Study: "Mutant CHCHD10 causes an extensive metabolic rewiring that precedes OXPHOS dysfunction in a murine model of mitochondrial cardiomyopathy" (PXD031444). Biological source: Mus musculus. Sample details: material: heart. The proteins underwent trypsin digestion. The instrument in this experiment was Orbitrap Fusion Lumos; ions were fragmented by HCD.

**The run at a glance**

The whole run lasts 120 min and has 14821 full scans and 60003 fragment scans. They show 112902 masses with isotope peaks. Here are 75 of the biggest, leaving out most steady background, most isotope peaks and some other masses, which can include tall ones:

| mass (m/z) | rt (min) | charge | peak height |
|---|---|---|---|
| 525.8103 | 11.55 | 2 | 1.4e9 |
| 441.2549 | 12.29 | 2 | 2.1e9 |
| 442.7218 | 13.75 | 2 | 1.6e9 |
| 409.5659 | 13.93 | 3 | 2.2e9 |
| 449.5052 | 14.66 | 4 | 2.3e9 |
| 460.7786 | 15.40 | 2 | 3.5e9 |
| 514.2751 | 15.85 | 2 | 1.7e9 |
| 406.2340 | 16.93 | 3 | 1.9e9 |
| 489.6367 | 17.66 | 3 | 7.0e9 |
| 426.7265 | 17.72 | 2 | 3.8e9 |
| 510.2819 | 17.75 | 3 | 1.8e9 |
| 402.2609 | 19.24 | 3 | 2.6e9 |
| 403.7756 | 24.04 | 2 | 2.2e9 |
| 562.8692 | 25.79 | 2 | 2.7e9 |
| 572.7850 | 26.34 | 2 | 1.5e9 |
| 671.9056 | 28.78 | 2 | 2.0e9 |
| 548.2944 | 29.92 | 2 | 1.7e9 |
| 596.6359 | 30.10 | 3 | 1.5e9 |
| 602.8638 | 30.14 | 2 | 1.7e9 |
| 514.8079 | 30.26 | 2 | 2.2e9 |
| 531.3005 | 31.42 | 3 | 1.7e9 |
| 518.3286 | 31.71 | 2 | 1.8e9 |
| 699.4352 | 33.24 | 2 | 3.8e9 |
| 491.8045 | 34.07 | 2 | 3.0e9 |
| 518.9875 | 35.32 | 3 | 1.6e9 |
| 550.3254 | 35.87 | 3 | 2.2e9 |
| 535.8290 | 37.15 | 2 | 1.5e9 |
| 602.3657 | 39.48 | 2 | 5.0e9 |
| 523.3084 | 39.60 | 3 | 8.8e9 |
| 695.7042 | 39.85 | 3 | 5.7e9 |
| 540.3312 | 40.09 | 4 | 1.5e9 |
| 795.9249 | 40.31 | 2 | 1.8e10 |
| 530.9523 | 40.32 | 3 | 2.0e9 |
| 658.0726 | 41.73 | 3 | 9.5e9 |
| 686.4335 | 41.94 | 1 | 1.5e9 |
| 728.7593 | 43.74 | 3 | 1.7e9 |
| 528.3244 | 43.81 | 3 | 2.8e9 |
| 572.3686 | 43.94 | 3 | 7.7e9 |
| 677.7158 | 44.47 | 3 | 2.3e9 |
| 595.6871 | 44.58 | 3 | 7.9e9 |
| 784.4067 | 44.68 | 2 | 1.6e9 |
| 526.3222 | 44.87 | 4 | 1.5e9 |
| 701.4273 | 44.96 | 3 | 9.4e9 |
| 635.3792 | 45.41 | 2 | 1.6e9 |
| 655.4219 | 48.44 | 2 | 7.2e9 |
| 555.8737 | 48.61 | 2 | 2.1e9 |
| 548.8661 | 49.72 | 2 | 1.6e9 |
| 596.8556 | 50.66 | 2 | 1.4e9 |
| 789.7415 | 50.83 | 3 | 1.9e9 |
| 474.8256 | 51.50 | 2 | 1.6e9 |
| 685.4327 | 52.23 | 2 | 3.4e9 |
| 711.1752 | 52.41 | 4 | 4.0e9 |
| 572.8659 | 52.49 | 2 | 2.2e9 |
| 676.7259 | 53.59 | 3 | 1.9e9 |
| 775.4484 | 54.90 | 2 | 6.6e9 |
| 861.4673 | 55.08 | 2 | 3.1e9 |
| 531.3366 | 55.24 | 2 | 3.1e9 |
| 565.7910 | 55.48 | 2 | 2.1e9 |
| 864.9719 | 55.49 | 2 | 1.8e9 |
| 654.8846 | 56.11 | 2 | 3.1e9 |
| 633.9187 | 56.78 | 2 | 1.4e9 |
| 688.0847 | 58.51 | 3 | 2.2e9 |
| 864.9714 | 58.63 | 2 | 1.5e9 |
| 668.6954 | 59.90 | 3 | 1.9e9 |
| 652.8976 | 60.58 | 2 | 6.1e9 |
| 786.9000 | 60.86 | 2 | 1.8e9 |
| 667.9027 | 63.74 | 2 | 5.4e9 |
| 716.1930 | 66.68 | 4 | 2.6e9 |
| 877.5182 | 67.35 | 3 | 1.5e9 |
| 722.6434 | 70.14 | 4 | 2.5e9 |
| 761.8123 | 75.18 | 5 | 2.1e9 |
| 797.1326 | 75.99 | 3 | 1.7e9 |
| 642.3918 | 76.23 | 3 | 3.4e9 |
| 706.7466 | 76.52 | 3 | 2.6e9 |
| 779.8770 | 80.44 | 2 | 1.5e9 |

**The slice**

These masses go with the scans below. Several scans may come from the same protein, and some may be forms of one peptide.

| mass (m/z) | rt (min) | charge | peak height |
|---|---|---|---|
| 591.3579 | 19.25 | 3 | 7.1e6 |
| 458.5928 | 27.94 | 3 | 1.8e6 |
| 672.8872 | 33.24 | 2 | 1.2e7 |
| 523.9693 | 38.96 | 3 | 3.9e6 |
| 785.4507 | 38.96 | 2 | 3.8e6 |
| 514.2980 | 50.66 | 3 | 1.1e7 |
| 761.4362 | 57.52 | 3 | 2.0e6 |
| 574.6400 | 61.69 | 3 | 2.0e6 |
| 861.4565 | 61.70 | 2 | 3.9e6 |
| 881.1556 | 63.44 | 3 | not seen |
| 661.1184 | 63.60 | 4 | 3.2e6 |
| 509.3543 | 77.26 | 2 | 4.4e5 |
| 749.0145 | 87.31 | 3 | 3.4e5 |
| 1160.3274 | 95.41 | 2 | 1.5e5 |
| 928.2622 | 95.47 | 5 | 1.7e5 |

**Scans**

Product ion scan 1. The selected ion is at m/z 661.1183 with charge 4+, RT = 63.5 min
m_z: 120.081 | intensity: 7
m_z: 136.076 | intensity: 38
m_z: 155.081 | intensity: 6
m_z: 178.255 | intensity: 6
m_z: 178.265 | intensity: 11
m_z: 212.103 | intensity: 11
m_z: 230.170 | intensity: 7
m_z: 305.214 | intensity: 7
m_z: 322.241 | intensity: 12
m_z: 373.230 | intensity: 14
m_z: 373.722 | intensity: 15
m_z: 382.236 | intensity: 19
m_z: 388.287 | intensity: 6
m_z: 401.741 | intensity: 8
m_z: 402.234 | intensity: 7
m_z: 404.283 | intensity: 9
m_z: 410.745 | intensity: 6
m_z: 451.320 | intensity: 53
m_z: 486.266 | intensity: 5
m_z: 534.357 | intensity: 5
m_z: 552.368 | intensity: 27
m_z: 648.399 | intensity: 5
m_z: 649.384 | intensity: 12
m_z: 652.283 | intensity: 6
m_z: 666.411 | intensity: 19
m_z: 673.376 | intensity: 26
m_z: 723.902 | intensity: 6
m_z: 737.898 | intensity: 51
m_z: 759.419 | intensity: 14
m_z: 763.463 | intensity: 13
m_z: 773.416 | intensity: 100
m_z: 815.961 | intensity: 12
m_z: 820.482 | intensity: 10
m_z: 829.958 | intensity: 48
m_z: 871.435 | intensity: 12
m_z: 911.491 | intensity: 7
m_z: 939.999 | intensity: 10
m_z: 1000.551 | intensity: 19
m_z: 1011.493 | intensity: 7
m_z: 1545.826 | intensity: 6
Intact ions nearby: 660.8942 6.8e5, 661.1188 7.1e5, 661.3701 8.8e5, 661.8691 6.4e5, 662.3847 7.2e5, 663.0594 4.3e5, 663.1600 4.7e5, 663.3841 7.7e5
Best match: [TMTpro]-VFLRPSPEDEAIYGPNTK[TMTpro]
Probability correct: 99%
Runners-up: none
Protein: Tight junction protein 2 (Tjp2, Q9Z0U1)
Fragment ions:
120.08,immonium F
136.08,immonium Y
155.08,internal GP
212.10,internal PN
305.21,whole tag
373.23,y4-H2O++
373.72,y4-NH3++
382.24,y4++
401.74,y5-H2O++
402.23,y5-NH3++
404.28,b1
410.75,y5++
451.32,y1
534.36,y2-H2O
552.37,y2
648.40,y3-H2O
649.38,y3-NH3
666.41,y3
673.38,b9++
737.90,b10++
763.46,y4
773.42,b11++
820.48,y5
829.96,b12++
911.49,b13++
940.00,b14++
1545.83,b11

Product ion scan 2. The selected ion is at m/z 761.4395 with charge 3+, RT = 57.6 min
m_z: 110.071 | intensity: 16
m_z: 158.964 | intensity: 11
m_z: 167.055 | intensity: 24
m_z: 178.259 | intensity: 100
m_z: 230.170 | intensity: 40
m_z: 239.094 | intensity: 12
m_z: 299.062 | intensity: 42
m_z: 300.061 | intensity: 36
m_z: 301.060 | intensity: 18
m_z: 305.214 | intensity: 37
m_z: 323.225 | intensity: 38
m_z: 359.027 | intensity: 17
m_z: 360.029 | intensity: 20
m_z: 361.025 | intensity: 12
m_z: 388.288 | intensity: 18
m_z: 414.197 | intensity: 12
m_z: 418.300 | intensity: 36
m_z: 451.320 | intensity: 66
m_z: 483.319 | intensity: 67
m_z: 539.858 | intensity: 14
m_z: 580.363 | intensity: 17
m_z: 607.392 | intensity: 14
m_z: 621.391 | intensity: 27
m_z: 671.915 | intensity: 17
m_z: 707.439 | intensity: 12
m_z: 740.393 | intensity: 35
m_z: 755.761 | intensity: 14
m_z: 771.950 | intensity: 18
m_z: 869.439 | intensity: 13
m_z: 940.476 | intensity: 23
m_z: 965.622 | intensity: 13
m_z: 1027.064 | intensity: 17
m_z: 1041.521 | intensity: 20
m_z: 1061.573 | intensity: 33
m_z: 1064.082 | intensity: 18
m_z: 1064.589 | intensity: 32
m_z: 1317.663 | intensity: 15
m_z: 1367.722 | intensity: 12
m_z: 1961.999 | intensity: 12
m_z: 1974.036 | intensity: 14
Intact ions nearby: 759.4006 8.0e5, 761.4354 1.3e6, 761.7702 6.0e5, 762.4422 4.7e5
Best match: [TMTpro]-LK[TMTpro]DLYTAEC[Carbamidomethyl]EK[TMTpro]
Probability correct: 99%
Runners-up: none
Protein: Microtubule-associated tumor suppressor 1 homolog (Mtus1, Q5HZI1)
Fragment ions:
305.21,whole tag
418.30,b1
451.32,y1
483.32,b3++
539.86,b4++
580.36,y2
621.39,b5++
671.92,b6++
707.44,b7++
740.39,y3
755.76,parent-NH3+++
771.95,b8++
869.44,y4
940.48,y5
965.62,b3
1041.52,y6
1317.66,y8

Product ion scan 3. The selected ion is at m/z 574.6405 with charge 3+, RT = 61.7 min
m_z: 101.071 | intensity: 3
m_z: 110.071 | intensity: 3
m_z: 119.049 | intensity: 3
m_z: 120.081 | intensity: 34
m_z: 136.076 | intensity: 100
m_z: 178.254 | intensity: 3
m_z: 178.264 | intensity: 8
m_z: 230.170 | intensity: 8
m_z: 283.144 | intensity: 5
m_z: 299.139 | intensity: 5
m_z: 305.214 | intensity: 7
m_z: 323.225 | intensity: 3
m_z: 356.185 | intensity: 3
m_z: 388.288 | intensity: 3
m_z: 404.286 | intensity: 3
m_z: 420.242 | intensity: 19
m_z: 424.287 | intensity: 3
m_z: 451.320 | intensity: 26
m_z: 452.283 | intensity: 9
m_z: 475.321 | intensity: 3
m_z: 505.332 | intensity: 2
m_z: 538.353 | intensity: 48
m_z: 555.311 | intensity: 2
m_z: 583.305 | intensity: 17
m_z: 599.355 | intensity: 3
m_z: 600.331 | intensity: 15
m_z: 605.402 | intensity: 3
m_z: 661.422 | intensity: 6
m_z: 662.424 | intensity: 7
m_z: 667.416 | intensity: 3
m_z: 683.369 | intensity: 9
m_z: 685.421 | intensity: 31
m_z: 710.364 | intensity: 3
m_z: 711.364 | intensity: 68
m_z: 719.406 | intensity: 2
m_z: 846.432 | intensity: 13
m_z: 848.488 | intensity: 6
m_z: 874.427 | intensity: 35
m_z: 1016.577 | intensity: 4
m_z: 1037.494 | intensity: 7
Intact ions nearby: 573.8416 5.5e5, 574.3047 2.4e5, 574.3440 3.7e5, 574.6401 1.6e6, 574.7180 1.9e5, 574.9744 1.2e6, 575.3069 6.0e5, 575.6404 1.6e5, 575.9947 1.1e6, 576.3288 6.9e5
Best match: [TMTpro]-DYQYYFSK[TMTpro]
Probability correct: 99%
Runners-up: none
Protein: Macrophage mannose receptor 1 (Mrc1, Q61830)
Fragment ions:
101.07,immonium Q
120.08,immonium F
136.08,immonium Y
305.21,whole tag
420.24,b1
451.32,y1
538.35,y2
555.31,a2
583.31,b2
667.42,y3-H2O
683.37,a3
685.42,y3
711.36,b3
846.43,a4
848.49,y4
874.43,b4
1037.49,b5

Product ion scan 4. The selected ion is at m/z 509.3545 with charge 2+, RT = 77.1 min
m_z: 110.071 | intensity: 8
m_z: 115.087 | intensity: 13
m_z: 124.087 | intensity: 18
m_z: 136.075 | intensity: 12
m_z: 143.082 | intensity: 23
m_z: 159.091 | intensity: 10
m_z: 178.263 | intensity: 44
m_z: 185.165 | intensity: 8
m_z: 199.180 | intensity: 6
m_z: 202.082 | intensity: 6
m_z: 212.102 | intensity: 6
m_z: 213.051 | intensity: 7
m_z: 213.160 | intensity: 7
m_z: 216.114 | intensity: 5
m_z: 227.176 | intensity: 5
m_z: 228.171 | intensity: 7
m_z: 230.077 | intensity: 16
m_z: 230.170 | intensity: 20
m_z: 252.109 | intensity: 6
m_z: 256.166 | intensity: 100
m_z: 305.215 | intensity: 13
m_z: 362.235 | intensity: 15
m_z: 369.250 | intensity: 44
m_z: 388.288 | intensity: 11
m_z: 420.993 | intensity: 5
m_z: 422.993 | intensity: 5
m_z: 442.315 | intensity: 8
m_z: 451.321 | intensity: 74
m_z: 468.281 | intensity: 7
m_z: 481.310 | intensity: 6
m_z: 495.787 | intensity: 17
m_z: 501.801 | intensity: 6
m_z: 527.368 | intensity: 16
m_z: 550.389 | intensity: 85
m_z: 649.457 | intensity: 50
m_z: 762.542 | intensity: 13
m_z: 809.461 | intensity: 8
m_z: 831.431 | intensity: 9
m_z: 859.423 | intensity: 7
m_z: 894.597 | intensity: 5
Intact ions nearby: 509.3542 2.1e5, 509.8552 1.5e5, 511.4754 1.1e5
Best match: IAAIVVK[TMTpro]
Probability correct: 90%
Runners-up: none
Protein: Tight junction protein 2 (Tjp2, Q9Z0U1)
Fragment ions:
115.09,internal AA-CO
143.08,internal AA
185.17,internal IV-CO
213.16,internal IV
228.17,a3
256.17,b3
305.22,whole tag
369.25,b4
451.32,y1
550.39,y2
649.46,y3
762.54,y4

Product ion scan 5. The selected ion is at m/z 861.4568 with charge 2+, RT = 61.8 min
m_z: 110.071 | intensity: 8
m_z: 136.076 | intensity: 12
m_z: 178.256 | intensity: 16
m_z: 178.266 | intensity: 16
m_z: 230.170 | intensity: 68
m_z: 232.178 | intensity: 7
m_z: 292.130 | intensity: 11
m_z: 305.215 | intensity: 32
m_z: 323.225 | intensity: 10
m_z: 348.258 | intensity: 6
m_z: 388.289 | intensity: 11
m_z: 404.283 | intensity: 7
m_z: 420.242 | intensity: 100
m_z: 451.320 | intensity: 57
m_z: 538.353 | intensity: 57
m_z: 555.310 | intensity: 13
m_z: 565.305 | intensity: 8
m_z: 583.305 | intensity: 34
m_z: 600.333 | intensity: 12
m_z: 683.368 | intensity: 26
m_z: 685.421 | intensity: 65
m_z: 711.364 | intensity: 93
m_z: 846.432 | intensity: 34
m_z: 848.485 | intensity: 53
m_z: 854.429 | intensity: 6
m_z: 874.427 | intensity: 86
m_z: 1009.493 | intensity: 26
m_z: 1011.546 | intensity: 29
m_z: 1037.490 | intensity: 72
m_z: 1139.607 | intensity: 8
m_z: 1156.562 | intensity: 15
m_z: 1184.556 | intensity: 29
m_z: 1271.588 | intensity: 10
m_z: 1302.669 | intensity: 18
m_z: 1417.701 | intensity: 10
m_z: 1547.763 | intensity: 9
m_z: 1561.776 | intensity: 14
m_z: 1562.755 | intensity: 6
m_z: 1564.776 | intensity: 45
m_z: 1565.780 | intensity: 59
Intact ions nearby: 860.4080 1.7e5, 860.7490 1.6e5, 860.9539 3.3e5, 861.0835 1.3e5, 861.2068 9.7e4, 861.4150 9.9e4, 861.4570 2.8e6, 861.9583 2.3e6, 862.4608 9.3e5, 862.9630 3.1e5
The same neutral mass as scan 3, in a different charge state and at about the same time. Recurring here: scan 3's b2, b3, b4, b5, y1, y2, y3 and y4.
Best match: [TMTpro]-DYQYYFSK[TMTpro]
Probability correct: 99%
Runners-up: none
Protein: Macrophage mannose receptor 1 (Mrc1, Q61830)
Fragment ions:
136.08,immonium Y
292.13,internal YQ
305.22,whole tag
420.24,b1
451.32,y1
538.35,y2
555.31,a2
583.31,b2
683.37,a3
685.42,y3
711.36,b3
846.43,a4
848.49,y4
874.43,b4
1009.49,a5
1011.55,y5
1037.49,b5
1139.61,y6
1156.56,a6
1184.56,b6
1271.59,b7
1302.67,y7

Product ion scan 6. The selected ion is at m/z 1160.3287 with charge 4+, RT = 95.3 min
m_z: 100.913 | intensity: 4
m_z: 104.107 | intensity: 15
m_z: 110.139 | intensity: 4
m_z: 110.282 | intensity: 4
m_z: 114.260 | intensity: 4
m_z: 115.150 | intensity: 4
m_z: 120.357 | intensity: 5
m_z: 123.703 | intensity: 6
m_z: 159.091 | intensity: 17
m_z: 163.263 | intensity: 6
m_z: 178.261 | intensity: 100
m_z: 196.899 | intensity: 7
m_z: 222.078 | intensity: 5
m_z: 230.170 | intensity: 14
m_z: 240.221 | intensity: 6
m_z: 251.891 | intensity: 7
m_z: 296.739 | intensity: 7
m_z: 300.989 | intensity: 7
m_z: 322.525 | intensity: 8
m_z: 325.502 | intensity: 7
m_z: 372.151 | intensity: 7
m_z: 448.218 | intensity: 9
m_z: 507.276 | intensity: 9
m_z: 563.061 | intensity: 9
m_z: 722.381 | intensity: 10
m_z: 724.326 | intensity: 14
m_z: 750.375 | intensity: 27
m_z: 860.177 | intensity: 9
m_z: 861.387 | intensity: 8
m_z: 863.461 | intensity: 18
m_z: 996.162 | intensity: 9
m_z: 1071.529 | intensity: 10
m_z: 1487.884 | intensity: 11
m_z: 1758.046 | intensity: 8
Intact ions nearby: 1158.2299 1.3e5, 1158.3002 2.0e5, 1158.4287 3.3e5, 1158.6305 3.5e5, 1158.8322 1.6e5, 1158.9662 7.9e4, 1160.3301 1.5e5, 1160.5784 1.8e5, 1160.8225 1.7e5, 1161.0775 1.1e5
Best match: [TMTpro]-SDGWLWC[Carbamidomethyl]GTTTDYDK[TMTpro]DK[TMTpro]LFGFC[Carbamidomethyl]PLHFEGSER at M+1
Probability correct: 60%
Runners-up: none
Protein: Macrophage mannose receptor 1 (Mrc1, Q61830), if the peptide is right
Fragment ions:
159.09,immonium W
448.22,y4
507.28,b2
722.38,a4
724.33,y6
750.38,b4
861.39,y7
863.46,b5
1071.53,y9

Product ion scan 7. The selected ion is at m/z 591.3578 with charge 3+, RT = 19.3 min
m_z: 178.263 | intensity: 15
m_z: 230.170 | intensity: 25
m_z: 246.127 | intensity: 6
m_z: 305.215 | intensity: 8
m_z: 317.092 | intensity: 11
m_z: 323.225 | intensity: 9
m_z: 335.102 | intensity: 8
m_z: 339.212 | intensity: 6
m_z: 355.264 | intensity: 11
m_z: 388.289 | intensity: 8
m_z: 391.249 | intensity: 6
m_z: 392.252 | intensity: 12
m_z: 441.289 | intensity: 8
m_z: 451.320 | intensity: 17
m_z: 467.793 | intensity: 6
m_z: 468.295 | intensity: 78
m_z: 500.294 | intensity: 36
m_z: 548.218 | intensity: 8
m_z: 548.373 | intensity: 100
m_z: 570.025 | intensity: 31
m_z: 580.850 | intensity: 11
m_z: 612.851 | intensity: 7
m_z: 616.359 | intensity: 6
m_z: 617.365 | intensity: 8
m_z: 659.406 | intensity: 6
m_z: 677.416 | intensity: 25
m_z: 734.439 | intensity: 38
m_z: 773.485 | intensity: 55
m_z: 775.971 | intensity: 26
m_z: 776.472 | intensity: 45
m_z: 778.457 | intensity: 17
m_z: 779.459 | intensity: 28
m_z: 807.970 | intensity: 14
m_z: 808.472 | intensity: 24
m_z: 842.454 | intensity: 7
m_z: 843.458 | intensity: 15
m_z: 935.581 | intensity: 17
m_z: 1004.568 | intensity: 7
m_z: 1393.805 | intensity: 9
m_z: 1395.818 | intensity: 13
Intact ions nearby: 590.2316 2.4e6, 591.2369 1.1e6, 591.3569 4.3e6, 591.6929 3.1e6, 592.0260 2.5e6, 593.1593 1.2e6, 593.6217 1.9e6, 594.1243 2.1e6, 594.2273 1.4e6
Best match: [TMTpro]-K[TMTpro]M[Oxidation]DPQPK[TMTpro]
Probability correct: 95%
Runners-up: none
Protein: Macrophage mannose receptor 1 (Mrc1, Q61830)
Fragment ions:
305.22,whole tag
451.32,y1
500.29,b3++
548.37,y2
570.03,parent-CH4SO+++
612.85,b5++
659.41,y3-NH3
773.49,y4
935.58,b3-CH4SO

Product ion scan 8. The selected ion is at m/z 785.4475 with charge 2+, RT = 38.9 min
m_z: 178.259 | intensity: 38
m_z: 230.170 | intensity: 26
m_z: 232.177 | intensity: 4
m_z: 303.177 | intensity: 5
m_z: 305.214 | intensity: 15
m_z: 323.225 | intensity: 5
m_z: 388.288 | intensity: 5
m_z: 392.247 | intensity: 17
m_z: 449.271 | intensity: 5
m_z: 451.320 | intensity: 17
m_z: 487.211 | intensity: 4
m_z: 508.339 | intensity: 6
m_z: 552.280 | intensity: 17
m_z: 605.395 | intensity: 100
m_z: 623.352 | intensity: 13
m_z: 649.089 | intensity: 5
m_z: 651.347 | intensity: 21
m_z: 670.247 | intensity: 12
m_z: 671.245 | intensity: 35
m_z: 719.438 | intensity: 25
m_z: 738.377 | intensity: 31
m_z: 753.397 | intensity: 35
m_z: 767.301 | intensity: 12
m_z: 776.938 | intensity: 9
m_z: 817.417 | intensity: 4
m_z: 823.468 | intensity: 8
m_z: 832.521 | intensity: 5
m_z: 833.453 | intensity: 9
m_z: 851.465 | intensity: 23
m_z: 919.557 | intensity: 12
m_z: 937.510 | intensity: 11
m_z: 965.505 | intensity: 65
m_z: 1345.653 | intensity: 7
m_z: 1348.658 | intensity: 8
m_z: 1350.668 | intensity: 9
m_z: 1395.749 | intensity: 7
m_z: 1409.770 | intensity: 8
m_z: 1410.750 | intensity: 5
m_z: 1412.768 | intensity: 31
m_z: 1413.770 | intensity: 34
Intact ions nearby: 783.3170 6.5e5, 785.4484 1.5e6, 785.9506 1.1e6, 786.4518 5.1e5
Best match: [TMTpro]-SC[Carbamidomethyl]VSLNPGK[TMTpro]
Probability correct: 99%
Runners-up: none
Protein: Macrophage mannose receptor 1 (Mrc1, Q61830)
Fragment ions:
305.21,whole tag
392.25,b1
451.32,y1
508.34,y2
552.28,b2
605.40,y3
623.35,a3
651.35,b3
719.44,y4
738.38,b4
776.94,parent-NH3++
823.47,a5
832.52,y5
833.45,b5-H2O
851.47,b5
919.56,y6
937.51,a6
965.51,b6

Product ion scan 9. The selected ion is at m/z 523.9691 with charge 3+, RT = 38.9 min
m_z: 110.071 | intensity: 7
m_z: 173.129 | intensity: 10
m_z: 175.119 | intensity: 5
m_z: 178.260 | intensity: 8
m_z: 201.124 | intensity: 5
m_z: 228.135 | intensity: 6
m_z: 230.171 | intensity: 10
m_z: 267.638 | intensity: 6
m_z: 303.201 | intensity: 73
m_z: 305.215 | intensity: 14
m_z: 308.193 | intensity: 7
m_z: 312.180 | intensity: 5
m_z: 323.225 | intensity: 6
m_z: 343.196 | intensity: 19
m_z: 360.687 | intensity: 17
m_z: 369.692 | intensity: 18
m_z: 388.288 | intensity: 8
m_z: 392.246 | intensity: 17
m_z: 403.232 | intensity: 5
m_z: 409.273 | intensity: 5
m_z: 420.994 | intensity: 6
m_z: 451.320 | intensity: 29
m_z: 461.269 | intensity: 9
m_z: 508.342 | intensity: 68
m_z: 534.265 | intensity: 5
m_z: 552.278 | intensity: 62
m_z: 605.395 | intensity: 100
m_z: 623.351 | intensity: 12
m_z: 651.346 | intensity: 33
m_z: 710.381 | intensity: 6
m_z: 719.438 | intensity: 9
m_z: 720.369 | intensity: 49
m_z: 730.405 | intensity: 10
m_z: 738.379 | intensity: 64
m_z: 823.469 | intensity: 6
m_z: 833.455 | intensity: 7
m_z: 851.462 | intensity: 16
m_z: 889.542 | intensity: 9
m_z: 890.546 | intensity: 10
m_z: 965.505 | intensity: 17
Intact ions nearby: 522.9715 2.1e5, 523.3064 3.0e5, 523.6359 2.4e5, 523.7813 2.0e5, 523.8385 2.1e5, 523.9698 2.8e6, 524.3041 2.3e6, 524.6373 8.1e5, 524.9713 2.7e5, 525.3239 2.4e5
The same neutral mass as scan 8, in a different charge state and at about the same time. Shared peaks include scan 8's b3, b4, b5, b6, y1, y2, y3 and y4.
Best match: [TMTpro]-SC[Carbamidomethyl]VSLNPGK[TMTpro]
Probability correct: 99%
Runners-up: none
Protein: Macrophage mannose receptor 1 (Mrc1, Q61830)
Fragment ions:
173.13,internal SL-CO
201.12,internal SL
228.14,internal LN
303.20,y3++
305.22,whole tag
392.25,b1
451.32,y1
508.34,y2
534.27,b2-H2O
552.28,b2
605.40,y3
623.35,a3
651.35,b3
710.38,a4
719.44,y4
720.37,b4-H2O
738.38,b4
823.47,a5
833.46,b5-H2O
851.46,b5
965.51,b6

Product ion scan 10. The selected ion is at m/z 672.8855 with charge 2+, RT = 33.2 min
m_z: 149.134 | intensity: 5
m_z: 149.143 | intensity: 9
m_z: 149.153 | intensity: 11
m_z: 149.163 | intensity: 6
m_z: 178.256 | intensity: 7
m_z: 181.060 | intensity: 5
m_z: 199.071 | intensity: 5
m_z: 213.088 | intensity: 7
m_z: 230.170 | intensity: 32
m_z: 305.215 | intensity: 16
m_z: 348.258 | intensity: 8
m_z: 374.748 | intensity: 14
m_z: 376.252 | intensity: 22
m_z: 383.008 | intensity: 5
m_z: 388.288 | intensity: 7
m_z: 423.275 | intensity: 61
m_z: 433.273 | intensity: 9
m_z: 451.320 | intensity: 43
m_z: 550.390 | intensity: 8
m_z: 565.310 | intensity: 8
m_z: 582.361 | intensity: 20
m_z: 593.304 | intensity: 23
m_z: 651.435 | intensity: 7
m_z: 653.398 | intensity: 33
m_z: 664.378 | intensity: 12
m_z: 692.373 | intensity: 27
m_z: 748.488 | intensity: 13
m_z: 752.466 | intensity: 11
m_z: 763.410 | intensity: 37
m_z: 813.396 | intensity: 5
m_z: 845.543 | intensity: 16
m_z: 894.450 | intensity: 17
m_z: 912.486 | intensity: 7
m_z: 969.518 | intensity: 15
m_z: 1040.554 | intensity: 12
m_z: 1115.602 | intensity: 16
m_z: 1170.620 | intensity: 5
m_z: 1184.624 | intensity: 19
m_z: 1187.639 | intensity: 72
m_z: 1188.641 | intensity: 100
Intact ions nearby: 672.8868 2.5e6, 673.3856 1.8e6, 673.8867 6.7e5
Best match: [TMTpro]-AGC[Carbamidomethyl]VAMK[TMTpro]
Probability correct: 99%
Runners-up: none
Protein: Macrophage mannose receptor 1 (Mrc1, Q61830)
Fragment ions:
305.22,whole tag
348.26,a1
376.25,b1
433.27,b2
451.32,y1
565.31,a3
582.36,y2
593.30,b3
653.40,y3
664.38,parent-NH3++
692.37,b4
752.47,y4
763.41,b5
894.45,b6
969.52,y6

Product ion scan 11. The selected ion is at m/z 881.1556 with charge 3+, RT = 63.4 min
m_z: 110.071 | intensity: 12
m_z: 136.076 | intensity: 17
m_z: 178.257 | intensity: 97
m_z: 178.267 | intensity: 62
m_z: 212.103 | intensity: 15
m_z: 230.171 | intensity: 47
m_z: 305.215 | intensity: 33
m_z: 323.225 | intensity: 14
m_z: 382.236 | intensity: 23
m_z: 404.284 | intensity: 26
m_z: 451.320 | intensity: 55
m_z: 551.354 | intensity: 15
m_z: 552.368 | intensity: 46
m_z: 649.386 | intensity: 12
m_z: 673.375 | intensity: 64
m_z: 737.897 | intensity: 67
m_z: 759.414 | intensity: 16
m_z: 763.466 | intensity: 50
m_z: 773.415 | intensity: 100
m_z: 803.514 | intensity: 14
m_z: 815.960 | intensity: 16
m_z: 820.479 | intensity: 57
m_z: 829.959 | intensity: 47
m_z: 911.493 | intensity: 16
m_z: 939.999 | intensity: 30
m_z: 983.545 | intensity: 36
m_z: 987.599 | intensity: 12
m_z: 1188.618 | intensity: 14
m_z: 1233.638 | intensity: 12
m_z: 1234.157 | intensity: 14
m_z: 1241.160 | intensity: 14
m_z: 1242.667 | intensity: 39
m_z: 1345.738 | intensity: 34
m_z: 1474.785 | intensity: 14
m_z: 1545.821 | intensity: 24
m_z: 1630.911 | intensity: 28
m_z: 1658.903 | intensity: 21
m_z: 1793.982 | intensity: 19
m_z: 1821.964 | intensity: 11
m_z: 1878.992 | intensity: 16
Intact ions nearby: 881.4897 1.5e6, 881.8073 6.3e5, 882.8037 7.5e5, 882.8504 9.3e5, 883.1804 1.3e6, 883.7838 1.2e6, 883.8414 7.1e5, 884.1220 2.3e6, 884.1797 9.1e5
The same neutral mass as scan 1, at another charge and at about the same time. Recurring here: scan 1's b12++, b13++, b14++, y1, y2, y4, y4++ and y5.
Best match: [TMTpro]-VFLRPSPEDEAIYGPNTK[TMTpro]
Probability correct: 99%
Runners-up: none
Protein: Tight junction protein 2 (Tjp2, Q9Z0U1)
Fragment ions:
136.08,immonium Y
212.10,internal PN
305.22,whole tag
382.24,y4++
404.28,b1
451.32,y1
551.35,b2
552.37,y2
649.39,y3-NH3
673.38,b9++
737.90,b10++
763.47,y4
773.42,b11++
803.51,b4-NH3
820.48,y5
829.96,b12++
911.49,b13++
940.00,b14++
983.55,y6
987.60,b6-NH3
1345.74,b9
1474.79,b10
1545.82,b11
1630.91,a12
1658.90,b12
1793.98,a13
1821.96,b13
1878.99,b14

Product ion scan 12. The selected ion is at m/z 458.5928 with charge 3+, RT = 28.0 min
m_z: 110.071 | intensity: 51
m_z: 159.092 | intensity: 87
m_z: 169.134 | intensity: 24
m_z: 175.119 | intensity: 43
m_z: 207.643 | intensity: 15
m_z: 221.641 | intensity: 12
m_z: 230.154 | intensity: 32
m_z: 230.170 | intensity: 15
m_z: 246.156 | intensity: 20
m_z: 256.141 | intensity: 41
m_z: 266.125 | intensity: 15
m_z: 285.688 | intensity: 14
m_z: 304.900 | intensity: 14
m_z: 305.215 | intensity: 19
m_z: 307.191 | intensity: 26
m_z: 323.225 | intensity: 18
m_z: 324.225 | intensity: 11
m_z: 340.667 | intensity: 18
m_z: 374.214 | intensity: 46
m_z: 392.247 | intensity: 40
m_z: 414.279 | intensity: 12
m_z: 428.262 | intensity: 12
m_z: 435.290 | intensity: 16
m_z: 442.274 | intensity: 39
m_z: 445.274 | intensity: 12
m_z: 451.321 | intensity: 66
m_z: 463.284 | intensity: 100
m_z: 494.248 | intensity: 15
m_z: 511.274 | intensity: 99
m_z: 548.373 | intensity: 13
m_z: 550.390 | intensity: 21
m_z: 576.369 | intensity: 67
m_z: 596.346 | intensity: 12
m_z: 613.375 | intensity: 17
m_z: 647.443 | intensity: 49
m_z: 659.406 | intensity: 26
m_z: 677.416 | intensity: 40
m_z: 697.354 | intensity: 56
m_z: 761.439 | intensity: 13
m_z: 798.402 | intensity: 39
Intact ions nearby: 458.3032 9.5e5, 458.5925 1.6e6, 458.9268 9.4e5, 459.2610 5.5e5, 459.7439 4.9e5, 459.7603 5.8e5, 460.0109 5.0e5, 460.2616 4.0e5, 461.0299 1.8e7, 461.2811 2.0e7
Best match: [TMTpro]-SALTWHQAR
Probability correct: 99%
Runners-up: none
Protein: Macrophage mannose receptor 1 (Mrc1, Q61830)
Fragment ions:
110.07,immonium H
159.09,immonium W
175.12,y1
246.16,y2
256.14,y4++
266.13,internal HQ
305.22,whole tag
340.67,y5-NH3++
374.21,y3
392.25,b1
435.29,a2
445.27,b2-H2O
463.28,b2
494.25,y4-NH3
511.27,y4
548.37,a3
576.37,b3
659.41,b4-H2O
677.42,b4
697.35,y5
798.40,y6

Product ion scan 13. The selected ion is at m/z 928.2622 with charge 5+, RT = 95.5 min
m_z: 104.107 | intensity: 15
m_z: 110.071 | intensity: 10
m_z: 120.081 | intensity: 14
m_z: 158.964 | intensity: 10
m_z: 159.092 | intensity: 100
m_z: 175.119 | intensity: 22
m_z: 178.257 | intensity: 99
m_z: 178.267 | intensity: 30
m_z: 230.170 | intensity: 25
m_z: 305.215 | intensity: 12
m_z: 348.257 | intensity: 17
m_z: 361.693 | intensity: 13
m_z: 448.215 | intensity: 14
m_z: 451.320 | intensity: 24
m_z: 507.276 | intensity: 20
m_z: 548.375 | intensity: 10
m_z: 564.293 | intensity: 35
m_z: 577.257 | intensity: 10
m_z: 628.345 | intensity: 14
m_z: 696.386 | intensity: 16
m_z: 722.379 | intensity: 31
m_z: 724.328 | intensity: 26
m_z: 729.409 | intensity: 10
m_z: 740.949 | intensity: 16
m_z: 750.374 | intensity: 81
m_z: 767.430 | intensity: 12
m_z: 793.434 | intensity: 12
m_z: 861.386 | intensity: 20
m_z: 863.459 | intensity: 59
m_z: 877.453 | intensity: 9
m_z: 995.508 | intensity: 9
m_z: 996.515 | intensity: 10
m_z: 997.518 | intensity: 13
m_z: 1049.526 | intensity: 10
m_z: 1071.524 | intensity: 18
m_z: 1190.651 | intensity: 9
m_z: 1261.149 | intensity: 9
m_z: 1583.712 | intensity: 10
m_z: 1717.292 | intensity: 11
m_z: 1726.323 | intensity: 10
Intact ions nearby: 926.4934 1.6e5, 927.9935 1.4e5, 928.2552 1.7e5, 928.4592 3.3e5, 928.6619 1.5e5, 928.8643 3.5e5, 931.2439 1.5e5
Best match: [TMTpro]-SDGWLWC[Carbamidomethyl]GTTTDYDK[TMTpro]DK[TMTpro]LFGFC[Carbamidomethyl]PLHFEGSER
Probability correct: 90%
Runners-up: none
Protein: Macrophage mannose receptor 1 (Mrc1, Q61830)
Fragment ions:
110.07,immonium H
120.08,immonium F
159.09,immonium W
175.12,y1
305.22,whole tag
448.22,y4
507.28,b2
564.29,b3
577.26,y5
722.38,a4
724.33,y6
750.37,b4
861.39,y7
863.46,b5
1049.53,b6
1071.52,y9

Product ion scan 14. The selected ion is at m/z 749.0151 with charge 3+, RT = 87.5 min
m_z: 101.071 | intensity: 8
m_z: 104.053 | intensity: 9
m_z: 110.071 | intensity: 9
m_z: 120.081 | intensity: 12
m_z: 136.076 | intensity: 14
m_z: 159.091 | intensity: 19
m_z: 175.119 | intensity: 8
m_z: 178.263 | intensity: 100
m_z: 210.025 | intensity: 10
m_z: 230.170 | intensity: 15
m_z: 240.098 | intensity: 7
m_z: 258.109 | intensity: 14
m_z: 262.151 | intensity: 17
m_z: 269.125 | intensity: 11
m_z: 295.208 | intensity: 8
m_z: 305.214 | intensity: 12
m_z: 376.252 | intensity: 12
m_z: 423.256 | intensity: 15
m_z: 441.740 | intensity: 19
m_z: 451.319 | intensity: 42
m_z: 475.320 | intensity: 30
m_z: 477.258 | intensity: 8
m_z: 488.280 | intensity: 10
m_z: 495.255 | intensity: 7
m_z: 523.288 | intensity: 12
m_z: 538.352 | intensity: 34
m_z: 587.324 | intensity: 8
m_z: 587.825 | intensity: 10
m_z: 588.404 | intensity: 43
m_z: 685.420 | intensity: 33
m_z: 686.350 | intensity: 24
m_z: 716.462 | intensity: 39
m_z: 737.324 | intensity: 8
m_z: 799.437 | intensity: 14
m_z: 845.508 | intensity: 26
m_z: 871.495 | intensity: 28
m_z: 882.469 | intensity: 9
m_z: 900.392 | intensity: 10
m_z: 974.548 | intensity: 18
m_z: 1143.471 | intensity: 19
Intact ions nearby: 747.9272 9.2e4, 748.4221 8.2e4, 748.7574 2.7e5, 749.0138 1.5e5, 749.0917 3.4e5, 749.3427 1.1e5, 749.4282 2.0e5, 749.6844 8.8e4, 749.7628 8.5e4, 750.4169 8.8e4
Best match: [TMTpro]-MSYLTAMGADYLSC[Carbamidomethyl]DSR
Probability correct: 99%
Runners-up: none
Protein: Tight junction protein 2 (Tjp2, Q9Z0U1)
Fragment ions:
104.05,immonium M
136.08,immonium Y
175.12,y1
262.15,y2
305.21,whole tag
523.29,b2
686.35,b3
737.32,y6
799.44,b4
882.47,b5-H2O
900.39,y7
1143.47,y10
Another precursor seems to contribute: [TMTpro]-AVLQEEQASLWFSK[TMTpro], 3+, precursor 748.76. Ions: y1 451.32, b2 475.32, y2 538.35, b3 588.40, y3 685.42, b4 716.46, b5 845.51, y4 871.50, b6 974.55

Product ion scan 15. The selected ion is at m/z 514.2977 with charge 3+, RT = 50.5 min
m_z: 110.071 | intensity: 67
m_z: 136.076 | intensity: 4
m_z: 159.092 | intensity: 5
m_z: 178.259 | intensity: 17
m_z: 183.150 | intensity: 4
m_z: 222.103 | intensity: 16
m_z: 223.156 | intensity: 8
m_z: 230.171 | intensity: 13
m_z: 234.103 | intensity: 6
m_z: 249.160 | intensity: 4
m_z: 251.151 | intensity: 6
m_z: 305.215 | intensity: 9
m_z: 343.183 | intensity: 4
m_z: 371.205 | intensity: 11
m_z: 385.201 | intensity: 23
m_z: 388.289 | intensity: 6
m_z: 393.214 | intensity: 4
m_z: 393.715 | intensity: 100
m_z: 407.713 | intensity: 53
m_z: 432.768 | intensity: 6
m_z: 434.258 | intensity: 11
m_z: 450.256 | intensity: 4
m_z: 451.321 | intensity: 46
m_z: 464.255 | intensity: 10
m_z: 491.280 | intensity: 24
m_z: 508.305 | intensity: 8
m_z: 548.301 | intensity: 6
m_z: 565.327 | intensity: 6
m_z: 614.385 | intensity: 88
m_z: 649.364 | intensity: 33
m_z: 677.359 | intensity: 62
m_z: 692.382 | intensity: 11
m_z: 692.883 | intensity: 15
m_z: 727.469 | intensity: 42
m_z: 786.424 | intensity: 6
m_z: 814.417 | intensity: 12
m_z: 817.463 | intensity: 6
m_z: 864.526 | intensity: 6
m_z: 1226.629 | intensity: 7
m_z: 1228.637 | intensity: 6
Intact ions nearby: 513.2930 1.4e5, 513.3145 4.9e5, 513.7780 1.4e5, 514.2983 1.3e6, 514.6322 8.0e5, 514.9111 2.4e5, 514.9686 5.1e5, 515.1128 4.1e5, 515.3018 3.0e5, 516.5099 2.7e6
Best match: [TMTpro]-EGWHLYK[TMTpro]
Probability correct: 99%
Runners-up: none
Protein: Macrophage mannose receptor 1 (Mrc1, Q61830)
Fragment ions:
110.07,immonium H
136.08,immonium Y
159.09,immonium W
223.16,internal HL-CO
251.15,internal HL
305.22,whole tag
407.71,b4++
432.77,y4++
434.26,b1
451.32,y1
464.26,b5++
491.28,b2
614.39,y2
649.36,a3
677.36,b3
727.47,y3
786.42,a4
814.42,b4
864.53,y4

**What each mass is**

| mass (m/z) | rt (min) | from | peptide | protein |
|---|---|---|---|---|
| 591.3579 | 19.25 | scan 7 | [TMTpro]-K[TMTpro]M[Oxidation]DPQPK[TMTpro] | Mrc1 |
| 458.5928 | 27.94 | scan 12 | [TMTpro]-SALTWHQAR | Mrc1 |
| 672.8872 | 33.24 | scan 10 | [TMTpro]-AGC[Carbamidomethyl]VAMK[TMTpro] | Mrc1 |
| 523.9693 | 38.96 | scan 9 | [TMTpro]-SC[Carbamidomethyl]VSLNPGK[TMTpro] | Mrc1 |
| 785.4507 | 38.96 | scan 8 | [TMTpro]-SC[Carbamidomethyl]VSLNPGK[TMTpro] | Mrc1 |
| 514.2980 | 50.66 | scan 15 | [TMTpro]-EGWHLYK[TMTpro] | Mrc1 |
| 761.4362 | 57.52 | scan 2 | [TMTpro]-LK[TMTpro]DLYTAEC[Carbamidomethyl]EK[TMTpro] | Mtus1 |
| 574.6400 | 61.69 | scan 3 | [TMTpro]-DYQYYFSK[TMTpro] | Mrc1 |
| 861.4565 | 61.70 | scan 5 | [TMTpro]-DYQYYFSK[TMTpro] | Mrc1 |
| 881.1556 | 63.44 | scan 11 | [TMTpro]-VFLRPSPEDEAIYGPNTK[TMTpro] | Tjp2 |
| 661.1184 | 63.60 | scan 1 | [TMTpro]-VFLRPSPEDEAIYGPNTK[TMTpro] | Tjp2 |
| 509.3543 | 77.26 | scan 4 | IAAIVVK[TMTpro] | Tjp2 |
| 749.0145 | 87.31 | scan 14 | [TMTpro]-MSYLTAMGADYLSC[Carbamidomethyl]DSR | Tjp2 |
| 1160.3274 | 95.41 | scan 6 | [TMTpro]-SDGWLWC[Carbamidomethyl]GTTTDYDK[TMTpro]DK[TMTpro]LFGFC[Carbamidomethyl]PLHFEGSER at M+1 (uncertain) | Mrc1, if the peptide is right |
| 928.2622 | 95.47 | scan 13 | [TMTpro]-SDGWLWC[Carbamidomethyl]GTTTDYDK[TMTpro]DK[TMTpro]LFGFC[Carbamidomethyl]PLHFEGSER | Mrc1 |

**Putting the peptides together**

- Scans 1, 4, 11 and 14: 3 peptides of Tight junction protein 2 (Tjp2, Q9Z0U1). These scans cover residues 88-94, 474-491 and 883-899 of its 1167 residues.
- Scans 3, 5, 7, 8, 9, 10, 12, 13 and 15: 7 peptides of Macrophage mannose receptor 1 (Mrc1, Q61830). These scans cover residues 188-218, 236-244, 315-323, 598-604, 809-816, 946-952 and 1377-1383 of its 1456 residues. Scan 6 may belong here too.